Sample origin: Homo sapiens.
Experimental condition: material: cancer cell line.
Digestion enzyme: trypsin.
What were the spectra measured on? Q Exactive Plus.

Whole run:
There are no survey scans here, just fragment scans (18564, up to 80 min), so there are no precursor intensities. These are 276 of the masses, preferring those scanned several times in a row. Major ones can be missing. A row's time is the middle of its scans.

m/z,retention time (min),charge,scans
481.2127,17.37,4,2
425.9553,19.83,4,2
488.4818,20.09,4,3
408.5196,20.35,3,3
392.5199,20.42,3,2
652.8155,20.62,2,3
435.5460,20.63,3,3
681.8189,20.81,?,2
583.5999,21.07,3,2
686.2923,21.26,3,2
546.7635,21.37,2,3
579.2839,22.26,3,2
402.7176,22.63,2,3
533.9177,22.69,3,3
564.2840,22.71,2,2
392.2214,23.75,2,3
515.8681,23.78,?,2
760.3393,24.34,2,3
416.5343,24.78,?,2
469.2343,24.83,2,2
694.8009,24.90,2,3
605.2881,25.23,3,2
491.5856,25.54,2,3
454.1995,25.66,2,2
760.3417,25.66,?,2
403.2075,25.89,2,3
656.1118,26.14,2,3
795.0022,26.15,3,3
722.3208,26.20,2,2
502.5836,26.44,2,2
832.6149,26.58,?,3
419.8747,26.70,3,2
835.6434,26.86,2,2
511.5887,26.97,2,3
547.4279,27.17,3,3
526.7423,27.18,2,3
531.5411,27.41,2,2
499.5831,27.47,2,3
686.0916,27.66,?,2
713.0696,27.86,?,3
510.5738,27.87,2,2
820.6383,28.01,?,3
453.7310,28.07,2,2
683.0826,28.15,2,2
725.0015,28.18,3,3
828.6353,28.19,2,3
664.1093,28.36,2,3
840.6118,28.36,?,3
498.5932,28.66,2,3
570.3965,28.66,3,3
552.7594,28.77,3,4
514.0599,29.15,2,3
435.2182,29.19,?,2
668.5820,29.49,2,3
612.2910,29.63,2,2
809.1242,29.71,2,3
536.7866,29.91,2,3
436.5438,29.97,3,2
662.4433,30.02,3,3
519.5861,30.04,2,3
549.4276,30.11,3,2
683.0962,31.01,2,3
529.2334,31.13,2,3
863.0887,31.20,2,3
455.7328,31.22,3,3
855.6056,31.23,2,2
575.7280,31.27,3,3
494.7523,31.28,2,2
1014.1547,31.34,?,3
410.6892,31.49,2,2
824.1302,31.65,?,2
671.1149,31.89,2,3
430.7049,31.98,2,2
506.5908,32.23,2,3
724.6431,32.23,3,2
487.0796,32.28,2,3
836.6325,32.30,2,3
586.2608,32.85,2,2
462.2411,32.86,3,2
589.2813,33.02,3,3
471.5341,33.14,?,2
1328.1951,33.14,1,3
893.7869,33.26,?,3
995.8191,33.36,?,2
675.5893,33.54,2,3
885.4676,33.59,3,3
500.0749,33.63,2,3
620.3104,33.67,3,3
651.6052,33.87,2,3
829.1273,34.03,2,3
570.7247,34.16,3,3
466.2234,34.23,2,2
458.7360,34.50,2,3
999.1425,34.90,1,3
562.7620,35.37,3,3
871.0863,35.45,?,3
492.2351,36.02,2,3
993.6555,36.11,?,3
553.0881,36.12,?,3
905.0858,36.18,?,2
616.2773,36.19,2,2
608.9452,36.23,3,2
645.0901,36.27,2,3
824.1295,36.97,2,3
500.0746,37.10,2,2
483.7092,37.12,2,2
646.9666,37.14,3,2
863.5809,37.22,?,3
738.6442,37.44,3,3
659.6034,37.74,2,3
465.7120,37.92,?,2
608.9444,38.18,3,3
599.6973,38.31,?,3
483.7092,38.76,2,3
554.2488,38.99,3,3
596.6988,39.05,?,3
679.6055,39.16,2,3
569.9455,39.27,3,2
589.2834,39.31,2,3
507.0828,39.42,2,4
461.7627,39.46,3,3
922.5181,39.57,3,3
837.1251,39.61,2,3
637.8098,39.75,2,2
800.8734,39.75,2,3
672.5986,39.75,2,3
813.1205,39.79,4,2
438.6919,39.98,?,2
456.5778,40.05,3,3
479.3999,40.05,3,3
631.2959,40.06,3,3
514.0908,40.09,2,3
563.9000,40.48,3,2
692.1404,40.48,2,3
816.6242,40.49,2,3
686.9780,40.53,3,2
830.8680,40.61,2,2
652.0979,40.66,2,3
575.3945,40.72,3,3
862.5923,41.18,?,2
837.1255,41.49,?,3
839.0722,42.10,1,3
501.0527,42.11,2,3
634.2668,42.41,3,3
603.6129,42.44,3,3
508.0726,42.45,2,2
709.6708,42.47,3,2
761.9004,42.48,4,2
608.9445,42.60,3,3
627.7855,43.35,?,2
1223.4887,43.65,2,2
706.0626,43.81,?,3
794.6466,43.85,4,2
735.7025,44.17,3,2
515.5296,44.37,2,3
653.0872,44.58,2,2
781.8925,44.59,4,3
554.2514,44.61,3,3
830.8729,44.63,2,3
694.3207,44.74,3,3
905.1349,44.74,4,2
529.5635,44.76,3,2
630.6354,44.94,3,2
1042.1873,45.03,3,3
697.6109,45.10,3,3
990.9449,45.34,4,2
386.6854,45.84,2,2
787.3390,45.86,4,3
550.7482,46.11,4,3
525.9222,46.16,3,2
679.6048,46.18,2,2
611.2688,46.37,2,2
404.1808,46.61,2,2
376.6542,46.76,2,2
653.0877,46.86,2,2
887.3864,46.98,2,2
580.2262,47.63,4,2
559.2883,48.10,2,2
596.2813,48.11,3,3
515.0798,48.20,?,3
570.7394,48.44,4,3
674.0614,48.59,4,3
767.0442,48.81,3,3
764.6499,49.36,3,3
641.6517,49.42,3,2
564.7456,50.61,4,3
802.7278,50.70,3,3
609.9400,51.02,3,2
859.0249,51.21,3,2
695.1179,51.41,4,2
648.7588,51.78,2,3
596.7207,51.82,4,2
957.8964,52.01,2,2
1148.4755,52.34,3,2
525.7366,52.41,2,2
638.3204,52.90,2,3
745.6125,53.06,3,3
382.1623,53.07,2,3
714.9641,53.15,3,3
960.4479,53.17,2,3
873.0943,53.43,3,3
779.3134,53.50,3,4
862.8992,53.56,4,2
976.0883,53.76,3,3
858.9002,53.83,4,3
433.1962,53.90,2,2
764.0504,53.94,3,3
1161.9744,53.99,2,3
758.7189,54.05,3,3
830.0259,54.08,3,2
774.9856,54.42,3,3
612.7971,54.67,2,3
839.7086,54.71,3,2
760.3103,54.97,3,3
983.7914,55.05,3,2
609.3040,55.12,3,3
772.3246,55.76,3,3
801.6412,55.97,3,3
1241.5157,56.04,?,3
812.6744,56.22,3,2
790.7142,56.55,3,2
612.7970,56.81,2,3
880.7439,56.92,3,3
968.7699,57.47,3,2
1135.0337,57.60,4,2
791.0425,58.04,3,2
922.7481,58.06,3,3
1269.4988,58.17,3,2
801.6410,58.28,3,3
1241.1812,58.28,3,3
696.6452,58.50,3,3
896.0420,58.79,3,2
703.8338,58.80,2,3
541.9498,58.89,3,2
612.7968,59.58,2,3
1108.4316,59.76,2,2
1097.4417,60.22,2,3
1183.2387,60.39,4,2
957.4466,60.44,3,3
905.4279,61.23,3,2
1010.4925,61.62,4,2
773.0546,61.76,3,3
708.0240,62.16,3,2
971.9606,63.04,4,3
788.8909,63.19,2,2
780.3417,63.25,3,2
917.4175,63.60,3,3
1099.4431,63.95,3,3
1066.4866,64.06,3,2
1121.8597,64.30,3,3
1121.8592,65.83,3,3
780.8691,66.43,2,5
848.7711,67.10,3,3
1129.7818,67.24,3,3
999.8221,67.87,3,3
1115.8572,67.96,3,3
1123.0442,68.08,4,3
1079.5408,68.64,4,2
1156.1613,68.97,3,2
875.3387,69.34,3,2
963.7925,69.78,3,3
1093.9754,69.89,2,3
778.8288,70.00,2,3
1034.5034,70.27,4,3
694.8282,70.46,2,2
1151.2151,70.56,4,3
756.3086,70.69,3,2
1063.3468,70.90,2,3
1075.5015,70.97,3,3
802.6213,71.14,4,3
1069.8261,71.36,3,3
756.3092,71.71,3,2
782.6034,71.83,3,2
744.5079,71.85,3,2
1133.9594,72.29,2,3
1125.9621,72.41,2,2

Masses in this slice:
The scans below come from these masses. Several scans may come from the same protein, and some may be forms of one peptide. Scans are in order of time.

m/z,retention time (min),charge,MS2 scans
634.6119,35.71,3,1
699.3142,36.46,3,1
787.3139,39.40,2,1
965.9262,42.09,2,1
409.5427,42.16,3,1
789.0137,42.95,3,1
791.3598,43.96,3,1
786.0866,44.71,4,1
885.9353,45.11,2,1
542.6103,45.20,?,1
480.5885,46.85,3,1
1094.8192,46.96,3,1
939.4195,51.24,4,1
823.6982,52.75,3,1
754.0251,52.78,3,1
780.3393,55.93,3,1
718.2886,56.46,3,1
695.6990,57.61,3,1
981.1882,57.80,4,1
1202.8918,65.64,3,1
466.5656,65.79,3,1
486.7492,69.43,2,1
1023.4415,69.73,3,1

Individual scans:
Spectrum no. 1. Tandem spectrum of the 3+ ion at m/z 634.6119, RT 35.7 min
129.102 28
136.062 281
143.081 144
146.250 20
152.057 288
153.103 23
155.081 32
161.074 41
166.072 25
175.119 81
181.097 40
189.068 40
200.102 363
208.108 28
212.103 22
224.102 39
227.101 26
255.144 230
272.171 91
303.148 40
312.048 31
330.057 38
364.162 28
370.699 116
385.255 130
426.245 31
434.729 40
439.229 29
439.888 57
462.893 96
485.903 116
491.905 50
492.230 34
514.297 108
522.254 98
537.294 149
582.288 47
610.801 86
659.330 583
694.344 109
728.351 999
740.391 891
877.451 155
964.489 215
Possible identities: {"AAGMSS[+79.9663]PGAQSHPEELPR": 0.70, "AAGMS[+79.9663]SPGAQSHPEELPR": 0.30}
Too few site-determining ions to place the modification firmly.
Protein: Unconventional myosin-IXb (MYO9B, Q13459)
Peaks accounted for (top candidate):
129.102 28 ?
136.062 281 ?
143.081 144 b2
146.250 20 ?
152.057 288 ?
153.103 23 ?
155.081 32 internal PG
161.074 41 internal GM-CO
166.072 25 ?
175.119 81 y1
181.097 40 ?
189.068 40 internal GM
200.102 363 b3
208.108 28 ?
212.103 22 ?
224.102 39 ?
227.101 26 internal PE
255.144 230 y2-NH3
272.171 91 y2
303.148 40 ?
312.048 31 ?
330.057 38 ?
364.162 28 internal HPE
370.699 116 y6^2+
385.255 130 y3
426.245 31 ?
434.729 40 ?
439.229 29 y7^2+
439.888 57 ?
462.893 96 ?
485.903 116 ?
491.905 50 ?
492.230 34 ?
514.297 108 y4
522.254 98 ?
537.294 149 ?
582.288 47 y10^2+
610.801 86 y11^2+
659.330 583 y12^2+
694.344 109 ?
728.351 999 ?
740.391 891 y6
877.451 155 y7
964.489 215 y8

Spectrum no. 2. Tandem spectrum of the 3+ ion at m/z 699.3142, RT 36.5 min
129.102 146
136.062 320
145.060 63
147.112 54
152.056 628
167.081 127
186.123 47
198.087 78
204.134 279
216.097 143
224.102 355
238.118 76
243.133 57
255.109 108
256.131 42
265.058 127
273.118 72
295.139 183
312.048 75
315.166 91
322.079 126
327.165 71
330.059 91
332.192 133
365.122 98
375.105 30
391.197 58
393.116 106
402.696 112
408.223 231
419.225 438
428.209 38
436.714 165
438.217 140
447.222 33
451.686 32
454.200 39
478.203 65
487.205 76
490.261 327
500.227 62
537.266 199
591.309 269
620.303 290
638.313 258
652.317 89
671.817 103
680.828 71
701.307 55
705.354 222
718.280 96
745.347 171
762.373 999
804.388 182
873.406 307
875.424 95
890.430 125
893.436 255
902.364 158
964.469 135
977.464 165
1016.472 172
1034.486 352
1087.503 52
Possible identities: {"S[+79.9663]PGALETPSAAGSQGNTASQGK": 0.99}
Protein: PALM2-AKAP2 fusion protein (PALM2AKAP2, Q9Y2D5)
Peaks accounted for:
129.102 146 y1-H2O
136.062 320 ?
145.060 63 internal GS
147.112 54 y1
152.056 628 ?
167.081 127 b2-H3PO4
186.123 47 y2-H2O
198.087 78 internal SQ-H2O
204.134 279 y2
216.097 143 internal SQ
224.102 355 b3-H3PO4
238.118 76 internal PSA-H2O
243.133 57 internal LE
255.109 108 internal GSQ-H2O
256.131 42 internal PSA
265.058 127 b2
273.118 72 internal GSQ
295.139 183 b4-H3PO4
312.048 75 ?
315.166 91 y3-NH3
322.079 126 b3
327.165 71 internal PSAA
330.059 91 ?
332.192 133 y3
365.122 98 a4
375.105 30 b4-H2O
391.197 58 ?
393.116 106 b4
402.696 112 ?
408.223 231 b5-H3PO4
419.225 438 y4
428.209 38 ?
436.714 165 y9-H2O^2+
438.217 140 ?
447.222 33 ?
451.686 32 ?
454.200 39 ?
478.203 65 ?
487.205 76 ?
490.261 327 y5
500.227 62 ?
537.266 199 b6-H3PO4
591.309 269 y6
620.303 290 ?
638.313 258 b7-H3PO4
652.317 89 ?
671.817 103 y15-H2O^2+
680.828 71 y15^2+
701.307 55 ?
705.354 222 y7
718.280 96 b7-H2O
745.347 171 y8-NH3
762.373 999 y8
804.388 182 ?
873.406 307 y9-NH3
875.424 95 ?
890.430 125 y9
893.436 255 b10-H3PO4
902.364 158 b9-H2O
964.469 135 b11-H3PO4
977.464 165 y10
1016.472 172 y11-H2O
1034.486 352 y11
1087.503 52 y12-H2O

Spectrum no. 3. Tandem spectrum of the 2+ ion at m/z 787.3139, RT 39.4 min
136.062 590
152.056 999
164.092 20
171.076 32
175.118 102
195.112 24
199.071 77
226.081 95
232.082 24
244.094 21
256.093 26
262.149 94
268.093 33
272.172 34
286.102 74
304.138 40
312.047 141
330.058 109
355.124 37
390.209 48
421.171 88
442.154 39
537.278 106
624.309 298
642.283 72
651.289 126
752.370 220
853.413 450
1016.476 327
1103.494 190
Possible identities: {"SSS[+79.9663]ESYTQSFQSR": 0.80, "SS[+79.9663]SESYTQSFQSR": 0.10, "S[+79.9663]SSESYTQSFQSR": 0.05}
Too few site-determining ions to place the modification firmly.
Protein: Phosphatidylinositol 4-kinase type 2-alpha (PI4K2A, Q9BTU6)
Peaks accounted for (top candidate):
136.062 590 ?
152.056 999 ?
164.092 20 ?
171.076 32 ?
175.118 102 y1
195.112 24 ?
199.071 77 ?
226.081 95 ?
232.082 24 ?
244.094 21 b3-H3PO4
256.093 26 ?
262.149 94 y2
268.093 33 ?
272.172 34 ?
286.102 74 ?
304.138 40 ?
312.047 141 ?
330.058 109 ?
355.124 37 ?
390.209 48 y3
421.171 88 ?
442.154 39 ?
537.278 106 y4
624.309 298 y5
642.283 72 ?
651.289 126 y11-H3PO4^2+
752.370 220 y6
853.413 450 y7
1016.476 327 y8
1103.494 190 y9

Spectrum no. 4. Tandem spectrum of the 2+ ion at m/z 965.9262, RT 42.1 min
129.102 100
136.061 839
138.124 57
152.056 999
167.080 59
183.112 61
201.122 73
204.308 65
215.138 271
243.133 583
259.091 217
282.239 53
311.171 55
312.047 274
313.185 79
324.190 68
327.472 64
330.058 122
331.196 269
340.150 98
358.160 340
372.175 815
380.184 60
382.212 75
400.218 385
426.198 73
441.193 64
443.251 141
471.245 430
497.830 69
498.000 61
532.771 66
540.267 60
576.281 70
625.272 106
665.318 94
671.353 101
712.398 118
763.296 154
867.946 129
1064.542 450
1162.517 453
Possible identities: {"IEEVLSPEGS[+79.9663]PSKS[+79.9663]PSK": 0.90}
Protein: Gamma-adducin (ADD3, Q9UEY8)
Peaks accounted for:
129.102 100 y1-H2O
136.061 839 ?
138.124 57 ?
152.056 999 ?
167.080 59 ?
183.112 61 internal LS-H2O
201.122 73 internal LS
204.308 65 ?
215.138 271 a2
243.133 583 b2
259.091 217 internal EE
282.239 53 ?
311.171 55 ?
312.047 274 ?
313.185 79 y3-H2O
324.190 68 ?
327.472 64 ?
330.058 122 ?
331.196 269 y3
340.150 98 internal EEV-H2O
358.160 340 internal EEV
372.175 815 b3
380.184 60 ?
382.212 75 ?
400.218 385 y4-H3PO4
426.198 73 ?
441.193 64 ?
443.251 141 a4
471.245 430 b4
497.830 69 ?
498.000 61 ?
532.771 66 ?
540.267 60 ?
576.281 70 ?
625.272 106 y12-H3PO4^2+
665.318 94 ?
671.353 101 b6
712.398 118 y7-H3PO4
763.296 154 ?
867.946 129 ?
1064.542 450 ?
1162.517 453 y11-H3PO4

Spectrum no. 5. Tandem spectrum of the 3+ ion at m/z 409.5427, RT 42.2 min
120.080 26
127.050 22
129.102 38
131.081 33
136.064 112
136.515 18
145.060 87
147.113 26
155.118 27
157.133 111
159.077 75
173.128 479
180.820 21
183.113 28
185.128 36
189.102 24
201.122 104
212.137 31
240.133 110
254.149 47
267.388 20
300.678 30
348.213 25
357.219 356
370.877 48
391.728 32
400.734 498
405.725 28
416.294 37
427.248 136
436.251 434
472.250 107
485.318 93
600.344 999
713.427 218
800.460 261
Possible identities: {"DVTKRLAT[+79.9663]DK": 0.50, "DVT[+79.9663]KRLATDK": 0.05}
Too few site-determining ions to place the modification firmly.
Protein: ATPase family AAA domain-containing protein 2B (ATAD2B, Q9ULI0), if the peptide is right
Peaks accounted for (top candidate):
120.080 26 ?
127.050 22 ?
129.102 38 y1-H2O
131.081 33 ?
136.064 112 ?
136.515 18 ?
145.060 87 ?
147.113 26 y1
155.118 27 ?
157.133 111 ?
159.077 75 ?
173.128 479 ?
180.820 21 ?
183.113 28 ?
185.128 36 ?
189.102 24 ?
201.122 104 ?
212.137 31 ?
240.133 110 ?
254.149 47 ?
267.388 20 ?
300.678 30 b5^2+
348.213 25 b6-H2O^2+
357.219 356 b6^2+
370.877 48 ?
391.728 32 ?
400.734 498 ?
405.725 28 ?
416.294 37 ?
427.248 136 ?
436.251 434 ?
472.250 107 ?
485.318 93 internal VTKR
600.344 999 b5
713.427 218 b6
800.460 261 ?

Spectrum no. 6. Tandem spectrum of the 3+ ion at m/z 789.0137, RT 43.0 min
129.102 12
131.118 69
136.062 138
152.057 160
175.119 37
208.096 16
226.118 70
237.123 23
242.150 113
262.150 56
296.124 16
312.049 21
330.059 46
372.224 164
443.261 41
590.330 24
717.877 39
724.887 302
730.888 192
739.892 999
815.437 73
Possible identities: {"LQTATMETSRS[+79.9663]PS[+79.9663]PQFAPQK": 0.35, "LQTATMETS[+79.9663]RS[+79.9663]PSPQFAPQK": 0.05, "LQTATMETS[+79.9663]RSPS[+79.9663]PQFAPQK": 0.05, "LQT[+79.9663]ATMETSRS[+79.9663]PSPQFAPQK": 0.05}
Too few site-determining ions to place the modification firmly.
Protein: Protein Shroom2 (SHROOM2, Q13796), if the peptide is right
Peaks accounted for (top candidate):
129.102 12 y1-H2O
131.118 69 ?
136.062 138 ?
152.057 160 ?
175.119 37 ?
208.096 16 ?
226.118 70 ?
237.123 23 ?
242.150 113 b2
262.150 56 ?
296.124 16 ?
312.049 21 ?
330.059 46 ?
372.224 164 y3
443.261 41 y4
590.330 24 y5
717.877 39 ?
724.887 302 ?
730.888 192 ?
739.892 999 ?
815.437 73 y7

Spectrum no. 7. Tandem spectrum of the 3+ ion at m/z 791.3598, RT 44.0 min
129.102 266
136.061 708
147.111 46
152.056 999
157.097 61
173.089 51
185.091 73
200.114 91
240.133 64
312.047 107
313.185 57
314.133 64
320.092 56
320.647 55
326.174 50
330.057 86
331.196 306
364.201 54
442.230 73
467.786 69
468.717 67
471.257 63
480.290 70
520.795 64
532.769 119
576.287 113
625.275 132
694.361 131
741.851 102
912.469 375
Possible identities: {"SPEKIEEVLS[+79.9663]PEGSPSKS[+79.9663]PSK": 0.35, "SPEKIEEVLSPEGS[+79.9663]PSKS[+79.9663]PSK": 0.25, "SPEKIEEVLS[+79.9663]PEGS[+79.9663]PSKSPSK": 0.10, "SPEKIEEVLSPEGSPS[+79.9663]KS[+79.9663]PSK": 0.05}
Too few site-determining ions to place the modification firmly.
Protein: Gamma-adducin (ADD3, Q9UEY8), if the peptide is right
Peaks accounted for (top candidate):
129.102 266 y1-H2O
136.061 708 ?
147.111 46 y1
152.056 999 ?
157.097 61 a2
173.089 51 ?
185.091 73 b2
200.114 91 ?
240.133 64 ?
312.047 107 ?
313.185 57 y3-H2O
314.133 64 b3
320.092 56 ?
320.647 55 ?
326.174 50 ?
330.057 86 ?
331.196 306 y3
364.201 54 ?
442.230 73 b4
467.786 69 ?
468.717 67 y9-H2O^2+
471.257 63 ?
480.290 70 ?
520.795 64 ?
532.769 119 ?
576.287 113 ?
625.275 132 y12-H3PO4^2+
694.361 131 ?
741.851 102 ?
912.469 375 b8

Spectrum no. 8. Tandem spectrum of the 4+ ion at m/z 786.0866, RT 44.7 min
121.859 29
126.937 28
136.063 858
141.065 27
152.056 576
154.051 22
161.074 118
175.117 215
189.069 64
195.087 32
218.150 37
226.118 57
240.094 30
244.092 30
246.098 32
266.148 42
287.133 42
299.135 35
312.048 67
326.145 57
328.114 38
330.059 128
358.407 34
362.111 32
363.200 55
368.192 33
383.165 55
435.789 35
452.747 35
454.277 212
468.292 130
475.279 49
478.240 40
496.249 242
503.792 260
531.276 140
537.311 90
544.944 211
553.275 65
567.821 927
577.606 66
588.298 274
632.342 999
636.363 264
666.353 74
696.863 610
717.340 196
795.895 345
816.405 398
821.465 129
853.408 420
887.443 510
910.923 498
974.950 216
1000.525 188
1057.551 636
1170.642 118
Possible identities: {"GMAYGHIDSYGADDS[+79.9663]EEEGAGPVERPPVR": 0.90}
Protein: E3 ubiquitin-protein ligase Praja-1 (PJA1, Q8NG27)
Peaks accounted for:
121.859 29 ?
126.937 28 ?
136.063 858 ?
141.065 27 ?
152.056 576 ?
154.051 22 ?
161.074 118 a2
175.117 215 y1
189.069 64 b2
195.087 32 internal GH
218.150 37 ?
226.118 57 internal AGP
240.094 30 ?
244.092 30 internal GAD
246.098 32 ?
266.148 42 ?
287.133 42 ?
299.135 35 ?
312.048 67 ?
326.145 57 ?
328.114 38 ?
330.059 128 ?
358.407 34 ?
362.111 32 ?
363.200 55 ?
368.192 33 ?
383.165 55 ?
435.789 35 ?
452.747 35 ?
454.277 212 ?
468.292 130 y4
475.279 49 y8^2+
478.240 40 ?
496.249 242 ?
503.792 260 y9^2+
531.276 140 ?
537.311 90 ?
544.944 211 ?
553.275 65 ?
567.821 927 y11^2+
577.606 66 ?
588.298 274 ?
632.342 999 y12^2+
636.363 264 ?
666.353 74 ?
696.863 610 y13^2+
717.340 196 ?
795.895 345 y15-H3PO4^2+
816.405 398 ?
821.465 129 ?
853.408 420 y16-H3PO4^2+
887.443 510 ?
910.923 498 y17-H3PO4^2+
974.950 216 y19-H3PO4^2+
1000.525 188 ?
1057.551 636 ?
1170.642 118 ?

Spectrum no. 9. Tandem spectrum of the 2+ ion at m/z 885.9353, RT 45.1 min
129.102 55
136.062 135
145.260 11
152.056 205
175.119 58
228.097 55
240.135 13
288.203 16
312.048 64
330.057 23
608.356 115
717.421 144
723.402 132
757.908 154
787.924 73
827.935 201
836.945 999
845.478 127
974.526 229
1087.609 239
Possible identities: {"SAS[+79.9663]TEKLEQGTSALIR": 0.90}
Protein: MAP7 domain-containing protein 3 (MAP7D3, Q8IWC1)
Peaks accounted for:
129.102 55 ?
136.062 135 ?
145.260 11 ?
152.056 205 ?
175.119 58 y1
228.097 55 b3-H3PO4
240.135 13 ?
288.203 16 y2
312.048 64 ?
330.057 23 ?
608.356 115 y11^2+
717.421 144 y7
723.402 132 y13^2+
757.908 154 y14-H3PO4^2+
787.924 73 ?
827.935 201 ?
836.945 999 p-H3PO4^2+
845.478 127 y8
974.526 229 y9
1087.609 239 y10

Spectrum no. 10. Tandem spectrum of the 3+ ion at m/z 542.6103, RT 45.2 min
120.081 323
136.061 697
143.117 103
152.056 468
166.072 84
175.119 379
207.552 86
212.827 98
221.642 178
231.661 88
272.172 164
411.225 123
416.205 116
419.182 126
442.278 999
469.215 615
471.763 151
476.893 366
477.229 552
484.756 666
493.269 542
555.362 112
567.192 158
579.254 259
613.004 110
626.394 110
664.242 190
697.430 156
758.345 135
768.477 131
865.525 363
Possible identities: {"RNS[+79.9663]EPPPAAALPLGR": 0.99}
Protein: Innate immunity activator protein (INAVA, Q3KP66)
Peaks accounted for:
120.081 323 ?
136.061 697 ?
143.117 103 ?
152.056 468 ?
166.072 84 ?
175.119 379 y1
207.552 86 ?
212.827 98 ?
221.642 178 y4^2+
231.661 88 ?
272.172 164 ?
411.225 123 ?
416.205 116 b8-H3PO4^2+
419.182 126 ?
442.278 999 y4
469.215 615 b4-H3PO4
471.763 151 ?
476.893 366 ?
477.229 552 ?
484.756 666 ?
493.269 542 ?
555.362 112 y5
567.192 158 b4
579.254 259 ?
613.004 110 ?
626.394 110 y6
664.242 190 b5
697.430 156 y7
758.345 135 ?
768.477 131 y8
865.525 363 y9

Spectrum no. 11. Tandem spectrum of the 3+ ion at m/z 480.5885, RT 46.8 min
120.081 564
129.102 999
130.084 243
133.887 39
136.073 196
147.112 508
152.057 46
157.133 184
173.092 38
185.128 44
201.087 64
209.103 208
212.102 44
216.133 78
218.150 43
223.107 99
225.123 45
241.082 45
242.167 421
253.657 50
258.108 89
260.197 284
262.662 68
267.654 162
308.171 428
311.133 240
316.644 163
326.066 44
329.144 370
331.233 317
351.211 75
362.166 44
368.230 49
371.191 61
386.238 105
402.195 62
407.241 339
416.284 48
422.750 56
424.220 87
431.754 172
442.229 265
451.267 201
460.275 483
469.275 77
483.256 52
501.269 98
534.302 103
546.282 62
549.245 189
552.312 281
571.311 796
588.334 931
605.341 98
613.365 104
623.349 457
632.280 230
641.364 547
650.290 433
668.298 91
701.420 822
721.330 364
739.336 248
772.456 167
Possible identities: {"KIS[+79.9663]GTTALQEALK": 0.80, "KISGT[+79.9663]TALQEALK": 0.15}
Too few site-determining ions to place the modification firmly.
Protein: CAP-Gly domain-containing linker protein 1 (CLIP1, P30622) (or a close relative)
Peaks accounted for (top candidate):
120.081 564 ?
129.102 999 y1-H2O
130.084 243 y1-NH3
133.887 39 ?
136.073 196 ?
147.112 508 y1
152.057 46 ?
157.133 184 internal AL-CO
173.092 38 internal TA
185.128 44 internal AL
201.087 64 internal EA
209.103 208 ?
212.102 44 ?
216.133 78 ?
218.150 43 ?
223.107 99 ?
225.123 45 ?
241.082 45 ?
242.167 421 ?
253.657 50 ?
258.108 89 internal QE
260.197 284 y2
262.662 68 ?
267.654 162 ?
308.171 428 ?
311.133 240 internal QEA-H2O
316.644 163 ?
326.066 44 ?
329.144 370 internal QEA
331.233 317 y3
351.211 75 y6^2+
362.166 44 ?
368.230 49 b4-H3PO4
371.191 61 internal LQE
386.238 105 ?
402.195 62 ?
407.241 339 ?
416.284 48 ?
422.750 56 ?
424.220 87 ?
431.754 172 ?
442.229 265 internal ALQE
451.267 201 ?
460.275 483 y4
469.275 77 b5-H3PO4
483.256 52 ?
501.269 98 ?
534.302 103 ?
546.282 62 ?
549.245 189 b5-H2O
552.312 281 ?
571.311 796 y5-NH3
588.334 931 y5
605.341 98 ?
613.365 104 ?
623.349 457 ?
632.280 230 ?
641.364 547 b7-H3PO4
650.290 433 b6-H2O
668.298 91 b6
701.420 822 y6
721.330 364 b7-H2O
739.336 248 b7
772.456 167 y7

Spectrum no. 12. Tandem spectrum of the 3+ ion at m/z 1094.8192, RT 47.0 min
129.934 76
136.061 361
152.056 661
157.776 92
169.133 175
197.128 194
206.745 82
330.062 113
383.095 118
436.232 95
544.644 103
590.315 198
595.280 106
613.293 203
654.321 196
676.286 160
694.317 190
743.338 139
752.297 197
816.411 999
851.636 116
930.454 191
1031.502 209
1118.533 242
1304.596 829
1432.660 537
Possible identities: {"NTS[+79.9663]PTTQPTASGAGAPVMTGAGESTNPENSELK": 0.65, "NT[+79.9663]SPTTQPTASGAGAPVMTGAGESTNPENSELK": 0.10}
Too few site-determining ions to place the modification firmly.
Protein: Transcription factor GATA-6 (GATA6, Q92908), if the peptide is right
Peaks accounted for (top candidate):
129.934 76 ?
136.061 361 ?
152.056 661 ?
157.776 92 ?
169.133 175 internal PV-CO
197.128 194 internal PV
206.745 82 ?
330.062 113 ?
383.095 118 b3
436.232 95 ?
544.644 103 ?
590.315 198 y5
595.280 106 ?
613.293 203 ?
654.321 196 ?
676.286 160 ?
694.317 190 ?
743.338 139 ?
752.297 197 ?
816.411 999 y7
851.636 116 ?
930.454 191 y8
1031.502 209 y9
1118.533 242 y10
1304.596 829 y12
1432.660 537 y14

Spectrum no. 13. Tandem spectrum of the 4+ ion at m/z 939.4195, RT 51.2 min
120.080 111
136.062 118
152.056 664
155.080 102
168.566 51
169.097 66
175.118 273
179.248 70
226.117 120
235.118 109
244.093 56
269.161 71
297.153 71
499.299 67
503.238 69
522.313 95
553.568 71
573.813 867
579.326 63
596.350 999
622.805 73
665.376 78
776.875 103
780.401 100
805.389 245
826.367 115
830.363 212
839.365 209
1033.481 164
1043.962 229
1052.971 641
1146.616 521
Possible identities: {"HPPLYSDHSPLC[+57.0215]ADSLGQEPGAASFQNDS[+79.9663]PPQVR": 0.90}
Protein: Protein Shroom2 (SHROOM2, Q13796)
Peaks accounted for:
120.080 111 imm. F
136.062 118 ?
152.056 664 ?
155.080 102 internal PG
168.566 51 ?
169.097 66 ?
175.118 273 y1
179.248 70 ?
226.117 120 internal PQ
235.118 109 b2
244.093 56 ?
269.161 71 ?
297.153 71 internal PGAA
499.299 67 y4
503.238 69 ?
522.313 95 ?
553.568 71 ?
573.813 867 ?
579.326 63 y5-NH3
596.350 999 y5
622.805 73 b11^2+
665.376 78 y6-H3PO4
776.875 103 y15-H3PO4^2+
780.401 100 y7-H3PO4
805.389 245 ?
826.367 115 ?
830.363 212 b15-H2O^2+
839.365 209 b15^2+
1033.481 164 ?
1043.962 229 b19-H2O^2+
1052.971 641 b19^2+
1146.616 521 ?

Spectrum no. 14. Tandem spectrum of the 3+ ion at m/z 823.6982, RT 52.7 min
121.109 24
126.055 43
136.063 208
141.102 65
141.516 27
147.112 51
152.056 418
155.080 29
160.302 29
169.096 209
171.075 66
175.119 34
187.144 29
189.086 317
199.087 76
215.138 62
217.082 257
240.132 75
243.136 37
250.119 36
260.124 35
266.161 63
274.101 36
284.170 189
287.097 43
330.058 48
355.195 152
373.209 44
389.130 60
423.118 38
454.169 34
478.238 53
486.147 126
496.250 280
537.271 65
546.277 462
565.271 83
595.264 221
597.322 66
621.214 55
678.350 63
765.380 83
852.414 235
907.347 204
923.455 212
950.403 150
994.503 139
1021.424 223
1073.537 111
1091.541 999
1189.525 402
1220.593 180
Possible identities: {"SEGDNYSATLLEPAASSLS[+79.9663]PDHK": 0.99}
Protein: PALM2-AKAP2 fusion protein (PALM2AKAP2, Q9Y2D5)
Peaks accounted for:
121.109 24 ?
126.055 43 ?
136.063 208 ?
141.102 65 internal PA-CO
141.516 27 ?
147.112 51 y1
152.056 418 ?
155.080 29 ?
160.302 29 ?
169.096 209 internal PA
171.075 66 ?
175.119 34 ?
187.144 29 internal TL-CO
189.086 317 a2
199.087 76 ?
215.138 62 internal TL
217.082 257 b2
240.132 75 internal PAA
243.136 37 ?
250.119 36 ?
260.124 35 internal SAT
266.161 63 y2-H2O
274.101 36 b3
284.170 189 y2
287.097 43 internal GDN
330.058 48 ?
355.195 152 ?
373.209 44 internal SATL
389.130 60 b4
423.118 38 ?
454.169 34 ?
478.238 53 y4-H2O
486.147 126 b5-NH3
496.250 280 y4
537.271 65 ?
546.277 462 y11-H3PO4^2+
565.271 83 y5-H3PO4
595.264 221 y11^2+
597.322 66 ?
621.214 55 ?
678.350 63 y6-H3PO4
765.380 83 y7-H3PO4
852.414 235 y8-H3PO4
907.347 204 b9-H2O
923.455 212 y9-H3PO4
950.403 150 y8
994.503 139 y10-H3PO4
1021.424 223 y9
1073.537 111 ?
1091.541 999 y11-H3PO4
1189.525 402 y11
1220.593 180 y12-H3PO4

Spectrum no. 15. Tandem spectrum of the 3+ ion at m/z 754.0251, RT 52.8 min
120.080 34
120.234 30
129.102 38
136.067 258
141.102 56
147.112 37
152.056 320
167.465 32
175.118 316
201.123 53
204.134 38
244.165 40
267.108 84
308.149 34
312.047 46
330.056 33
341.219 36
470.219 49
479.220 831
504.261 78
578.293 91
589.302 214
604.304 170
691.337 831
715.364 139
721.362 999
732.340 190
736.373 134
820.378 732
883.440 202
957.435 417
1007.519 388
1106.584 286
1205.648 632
Possible identities: {"S[+79.9663]VIDLRPEDVVHESGSLGDR": 0.90}
Protein: Synaptotagmin-like protein 4 (SYTL4, Q96C24)
Peaks accounted for:
120.080 34 ?
120.234 30 ?
129.102 38 ?
136.067 258 ?
141.102 56 ?
147.112 37 ?
152.056 320 ?
167.465 32 ?
175.118 316 y1
201.123 53 internal SL
204.134 38 ?
244.165 40 ?
267.108 84 internal HE
308.149 34 ?
312.047 46 ?
330.056 33 ?
341.219 36 ?
470.219 49 y9-H2O^2+
479.220 831 y9^2+
504.261 78 b9-H3PO4^2+
578.293 91 y11^2+
589.302 214 ?
604.304 170 y6
691.337 831 y7
715.364 139 ?
721.362 999 p-H3PO4^3+
732.340 190 ?
736.373 134 b13-H3PO4^2+
820.378 732 y8
883.440 202 y16^2+
957.435 417 y9
1007.519 388 b9-H3PO4
1106.584 286 b10-H3PO4
1205.648 632 b11-H3PO4

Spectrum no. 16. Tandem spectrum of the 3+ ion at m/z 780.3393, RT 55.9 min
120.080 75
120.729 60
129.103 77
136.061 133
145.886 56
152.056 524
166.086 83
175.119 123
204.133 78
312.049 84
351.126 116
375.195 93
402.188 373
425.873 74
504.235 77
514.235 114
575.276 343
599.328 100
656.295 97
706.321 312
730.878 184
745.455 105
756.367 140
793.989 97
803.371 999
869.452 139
Possible identities: {"[-17.0265]-QAPPHIELSNSS[+79.9663]PDPMAEAER": 0.65, "[-17.0265]-QAPPHIELSNS[+79.9663]SPDPMAEAER": 0.15, "[-17.0265]-QAPPHIELS[+79.9663]NSSPDPMAEAER": 0.10}
Too few site-determining ions to place the modification firmly.
Protein: PALM2-AKAP2 fusion protein (PALM2AKAP2, Q9Y2D5)
Peaks accounted for (top candidate):
120.080 75 ?
120.729 60 ?
129.103 77 ?
136.061 133 ?
145.886 56 ?
152.056 524 ?
166.086 83 ?
175.119 123 y1
204.133 78 ?
312.049 84 ?
351.126 116 ?
375.195 93 y3
402.188 373 y7^2+
425.873 74 ?
504.235 77 y4
514.235 114 b5
575.276 343 y5
599.328 100 ?
656.295 97 ?
706.321 312 y6
730.878 184 ?
745.455 105 ?
756.367 140 b7
793.989 97 ?
803.371 999 y7
869.452 139 b8

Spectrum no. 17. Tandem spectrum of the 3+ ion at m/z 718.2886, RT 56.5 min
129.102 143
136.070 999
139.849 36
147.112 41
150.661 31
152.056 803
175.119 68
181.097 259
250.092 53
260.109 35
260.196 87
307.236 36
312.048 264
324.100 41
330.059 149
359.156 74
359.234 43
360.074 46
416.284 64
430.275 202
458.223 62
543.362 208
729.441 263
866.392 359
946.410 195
Possible identities: {"YC[+57.0215]DEDSDS[+79.9663]DKEWIAALR": 0.45, "YC[+57.0215]DEDS[+79.9663]DSDKEWIAALR": 0.45}
Too few site-determining ions to place the modification firmly.
Protein: E3 ubiquitin-protein ligase Praja-1 (PJA1, Q8NG27)
Peaks accounted for (top candidate):
129.102 143 ?
136.070 999 ?
139.849 36 ?
147.112 41 ?
150.661 31 ?
152.056 803 ?
175.119 68 y1
181.097 259 ?
250.092 53 ?
260.109 35 ?
260.196 87 ?
307.236 36 ?
312.048 264 ?
324.100 41 b2
330.059 149 ?
359.156 74 ?
359.234 43 y3
360.074 46 ?
416.284 64 ?
430.275 202 y4
458.223 62 ?
543.362 208 y5
729.441 263 y6
866.392 359 y15-H3PO4^2+
946.410 195 y16-H3PO4^2+

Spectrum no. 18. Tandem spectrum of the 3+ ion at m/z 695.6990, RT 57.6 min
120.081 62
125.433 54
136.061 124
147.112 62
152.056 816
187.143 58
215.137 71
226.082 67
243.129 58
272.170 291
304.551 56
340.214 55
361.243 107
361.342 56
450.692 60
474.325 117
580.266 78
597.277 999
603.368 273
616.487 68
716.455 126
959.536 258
Possible identities: {"VSRLSTS[+79.9663]TTIENIEITIK": 0.20, "VSRLS[+79.9663]TSTTIENIEITIK": 0.20, "VS[+79.9663]RLSTSTTIENIEITIK": 0.15, "VSRLSTST[+79.9663]TIENIEITIK": 0.15}
Too few site-determining ions to place the modification firmly.
Protein: Gamma-adducin (ADD3, Q9UEY8), if the peptide is right
Peaks accounted for (top candidate):
120.081 62 ?
125.433 54 ?
136.061 124 ?
147.112 62 y1
152.056 816 ?
187.143 58 ?
215.137 71 ?
226.082 67 ?
243.129 58 ?
272.170 291 ?
304.551 56 ?
340.214 55 ?
361.243 107 y3
361.342 56 ?
450.692 60 ?
474.325 117 y4
580.266 78 ?
597.277 999 ?
603.368 273 y5
616.487 68 ?
716.455 126 y6
959.536 258 y8

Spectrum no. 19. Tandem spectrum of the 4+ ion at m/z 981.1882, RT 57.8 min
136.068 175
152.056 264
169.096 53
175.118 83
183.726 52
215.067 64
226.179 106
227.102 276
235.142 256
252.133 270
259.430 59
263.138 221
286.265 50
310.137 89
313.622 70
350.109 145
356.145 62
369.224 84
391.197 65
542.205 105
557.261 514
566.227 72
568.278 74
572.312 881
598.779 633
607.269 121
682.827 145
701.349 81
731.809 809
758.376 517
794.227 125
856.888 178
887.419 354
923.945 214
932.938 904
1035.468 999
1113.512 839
Possible identities: {"YVQPPEMIGPMRPEQFSDEVEPAT[+79.9663]PEEGEPATQR": 0.90}
Protein: G antigen 12G (GAGE12G, P0CL81) (or a close relative)
Peaks accounted for:
136.068 175 ?
152.056 264 ?
169.096 53 internal PA
175.118 83 y1
183.726 52 ?
215.067 64 ?
226.179 106 ?
227.102 276 internal PE
235.142 256 a2
252.133 270 ?
259.430 59 ?
263.138 221 b2
286.265 50 ?
310.137 89 ?
313.622 70 ?
350.109 145 internal PAT[+79.9663]
356.145 62 internal PEE
369.224 84 ?
391.197 65 b3
542.205 105 internal PEEGE
557.261 514 y10^2+
566.227 72 ?
568.278 74 b5-NH3
572.312 881 y5
598.779 633 y11-H3PO4^2+
607.269 121 ?
682.827 145 y13-H3PO4^2+
701.349 81 y6
731.809 809 y13^2+
758.376 517 y7
794.227 125 ?
856.888 178 ?
887.419 354 y8
923.945 214 ?
932.938 904 ?
1035.468 999 ?
1113.512 839 y10

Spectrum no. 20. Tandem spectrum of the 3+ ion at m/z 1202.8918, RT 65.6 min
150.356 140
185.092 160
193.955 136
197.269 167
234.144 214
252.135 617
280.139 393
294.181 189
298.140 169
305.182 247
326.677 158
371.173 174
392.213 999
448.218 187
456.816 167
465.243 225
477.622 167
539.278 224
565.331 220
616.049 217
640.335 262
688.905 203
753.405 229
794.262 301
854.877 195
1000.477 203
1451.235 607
Possible identities: {"LS[+79.9663]PLTAPC[+57.0215]IVVSPSTTASPAEGTSSDSC[+57.0215]LTFSASK": 0.10, "LSPLTAPC[+57.0215]IVVS[+79.9663]PSTTASPAEGTSSDSC[+57.0215]LTFSASK": 0.10, "LSPLTAPC[+57.0215]IVVSPSTTAS[+79.9663]PAEGTSSDSC[+57.0215]LTFSASK": 0.10, "LSPLTAPC[+57.0215]IVVSPSTTASPAEGTS[+79.9663]SDSC[+57.0215]LTFSASK": 0.10}
Too few site-determining ions to place the modification firmly.
Protein: Serine/threonine-protein kinase SIK1 (SIK1, P57059), if the peptide is right
Peaks accounted for (top candidate):
150.356 140 ?
185.092 160 ?
193.955 136 ?
197.269 167 ?
234.144 214 y2
252.135 617 ?
280.139 393 ?
294.181 189 ?
298.140 169 internal PAE
305.182 247 y3
326.677 158 ?
371.173 174 internal PC[+57.0215]I
392.213 999 y4
448.218 187 y8-H2O^2+
456.816 167 ?
465.243 225 ?
477.622 167 ?
539.278 224 y5
565.331 220 b6-H3PO4
616.049 217 ?
640.335 262 y6
688.905 203 ?
753.405 229 y7
794.262 301 ?
854.877 195 ?
1000.477 203 y9
1451.235 607 ?

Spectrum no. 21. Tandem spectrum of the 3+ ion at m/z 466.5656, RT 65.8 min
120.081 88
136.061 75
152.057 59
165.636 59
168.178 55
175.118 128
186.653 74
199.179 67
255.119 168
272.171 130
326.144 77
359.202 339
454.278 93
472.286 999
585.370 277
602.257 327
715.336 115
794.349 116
Possible identities: {"S[+79.9663]GQAFELILSPR": 0.99}
Protein: Stathmin (STMN1, P16949)
Peaks accounted for:
120.081 88 imm. F
136.061 75 ?
152.057 59 ?
165.636 59 ?
168.178 55 ?
175.118 128 y1
186.653 74 ?
199.179 67 ?
255.119 168 ?
272.171 130 y2
326.144 77 b4-H3PO4
359.202 339 y3
454.278 93 y4-H2O
472.286 999 y4
585.370 277 y5
602.257 327 b6-H3PO4
715.336 115 b7-H3PO4
794.349 116 ?

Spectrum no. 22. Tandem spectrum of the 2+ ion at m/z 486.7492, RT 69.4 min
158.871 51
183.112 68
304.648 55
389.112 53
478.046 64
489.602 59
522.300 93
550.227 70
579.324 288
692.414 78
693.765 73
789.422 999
Possible identities: {"IS[+79.9663]IGSLFR": 0.90}
Protein: E3 ubiquitin-protein ligase RNF19A (RNF19A, Q9NV58)
Peaks accounted for:
158.871 51 ?
183.112 68 b2-H3PO4
304.648 55 ?
389.112 53 ?
478.046 64 ?
489.602 59 ?
522.300 93 y4
550.227 70 ?
579.324 288 y5
692.414 78 y6
693.765 73 ?
789.422 999 ?

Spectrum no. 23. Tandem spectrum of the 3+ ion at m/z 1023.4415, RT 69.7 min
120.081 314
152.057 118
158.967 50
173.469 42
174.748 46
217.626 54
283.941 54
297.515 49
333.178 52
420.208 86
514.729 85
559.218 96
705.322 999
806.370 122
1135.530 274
Possible identities: {"ESLS[+79.9663]GDTGSLSC[+57.0215]DNALFVIDTTPGMSADK": 0.15, "ES[+79.9663]LSGDTGSLSC[+57.0215]DNALFVIDTTPGMSADK": 0.15, "ESLSGDTGS[+79.9663]LSC[+57.0215]DNALFVIDTTPGMSADK": 0.10, "ESLSGDTGSLS[+79.9663]C[+57.0215]DNALFVIDTTPGMSADK": 0.10}
Too few site-determining ions to place the modification firmly.
Protein: Deoxynucleotidyltransferase terminal-interacting protein 2 (DNTTIP2, Q5QJE6), if the peptide is right
Peaks accounted for (top candidate):
120.081 314 imm. F
152.057 118 ?
158.967 50 ?
173.469 42 ?
174.748 46 ?
217.626 54 ?
283.941 54 ?
297.515 49 ?
333.178 52 y3
420.208 86 y4
514.729 85 ?
559.218 96 internal PGMSAD
705.322 999 y7
806.370 122 y8
1135.530 274 y11

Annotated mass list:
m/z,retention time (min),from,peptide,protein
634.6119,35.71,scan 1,AAGMSS[+79.9663]PGAQSHPEELPR (site uncertain),MYO9B
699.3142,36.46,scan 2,S[+79.9663]PGALETPSAAGSQGNTASQGK,PALM2AKAP2
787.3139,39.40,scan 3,SSS[+79.9663]ESYTQSFQSR (site uncertain),PI4K2A
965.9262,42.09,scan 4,IEEVLSPEGS[+79.9663]PSKS[+79.9663]PSK,ADD3
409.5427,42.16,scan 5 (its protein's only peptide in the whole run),DVTKRLAT[+79.9663]DK (uncertain),"ATAD2B, if the peptide is right (rests on one peptide)"
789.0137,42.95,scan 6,LQTATMETSRS[+79.9663]PS[+79.9663]PQFAPQK (only a guess),"SHROOM2, if the peptide is right"
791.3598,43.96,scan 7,SPEKIEEVLS[+79.9663]PEGSPSKS[+79.9663]PSK (only a guess),"ADD3, if the peptide is right"
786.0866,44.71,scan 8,GMAYGHIDSYGADDS[+79.9663]EEEGAGPVERPPVR,PJA1
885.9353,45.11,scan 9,SAS[+79.9663]TEKLEQGTSALIR,MAP7D3
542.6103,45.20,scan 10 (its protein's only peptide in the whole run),RNS[+79.9663]EPPPAAALPLGR,INAVA (rests on one peptide)
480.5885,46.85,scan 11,KIS[+79.9663]GTTALQEALK (site uncertain),CLIP1 (or a close relative)
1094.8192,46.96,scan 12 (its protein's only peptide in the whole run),NTS[+79.9663]PTTQPTASGAGAPVMTGAGESTNPENSELK (uncertain),"GATA6, if the peptide is right (rests on one peptide)"
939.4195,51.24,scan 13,HPPLYSDHSPLC[+57.0215]ADSLGQEPGAASFQNDS[+79.9663]PPQVR,SHROOM2
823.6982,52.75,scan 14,SEGDNYSATLLEPAASSLS[+79.9663]PDHK,PALM2AKAP2
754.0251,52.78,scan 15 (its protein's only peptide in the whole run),S[+79.9663]VIDLRPEDVVHESGSLGDR,SYTL4 (rests on one peptide)
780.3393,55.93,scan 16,[-17.0265]-QAPPHIELSNSS[+79.9663]PDPMAEAER (site uncertain),PALM2AKAP2
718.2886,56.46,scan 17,YC[+57.0215]DEDSDS[+79.9663]DKEWIAALR (site uncertain),PJA1
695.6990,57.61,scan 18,VSRLSTS[+79.9663]TTIENIEITIK (only a guess),"ADD3, if the peptide is right"
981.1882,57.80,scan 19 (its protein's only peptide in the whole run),YVQPPEMIGPMRPEQFSDEVEPAT[+79.9663]PEEGEPATQR,GAGE12G (or a close relative) (rests on one peptide)
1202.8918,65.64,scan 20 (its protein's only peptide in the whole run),LS[+79.9663]PLTAPC[+57.0215]IVVSPSTTASPAEGTSSDSC[+57.0215]LTFSASK (only a guess),"SIK1, if the peptide is right (rests on one peptide)"
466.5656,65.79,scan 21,S[+79.9663]GQAFELILSPR,STMN1
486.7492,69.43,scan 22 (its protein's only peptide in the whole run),IS[+79.9663]IGSLFR,RNF19A (rests on one peptide)
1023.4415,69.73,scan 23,ESLS[+79.9663]GDTGSLSC[+57.0215]DNALFVIDTTPGMSADK (only a guess),"DNTTIP2, if the peptide is right"

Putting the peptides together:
- Scans 2, 14 and 16: 3 peptides of PALM2-AKAP2 fusion protein (PALM2AKAP2, Q9Y2D5). These scans cover residues 208-230, 341-361 and 624-645 of its 1103 residues.
- Scans 8 and 17: 2 peptides of E3 ubiquitin-protein ligase Praja-1 (PJA1, Q8NG27). These scans cover residues 112-140 and 360-376 of its 643 residues.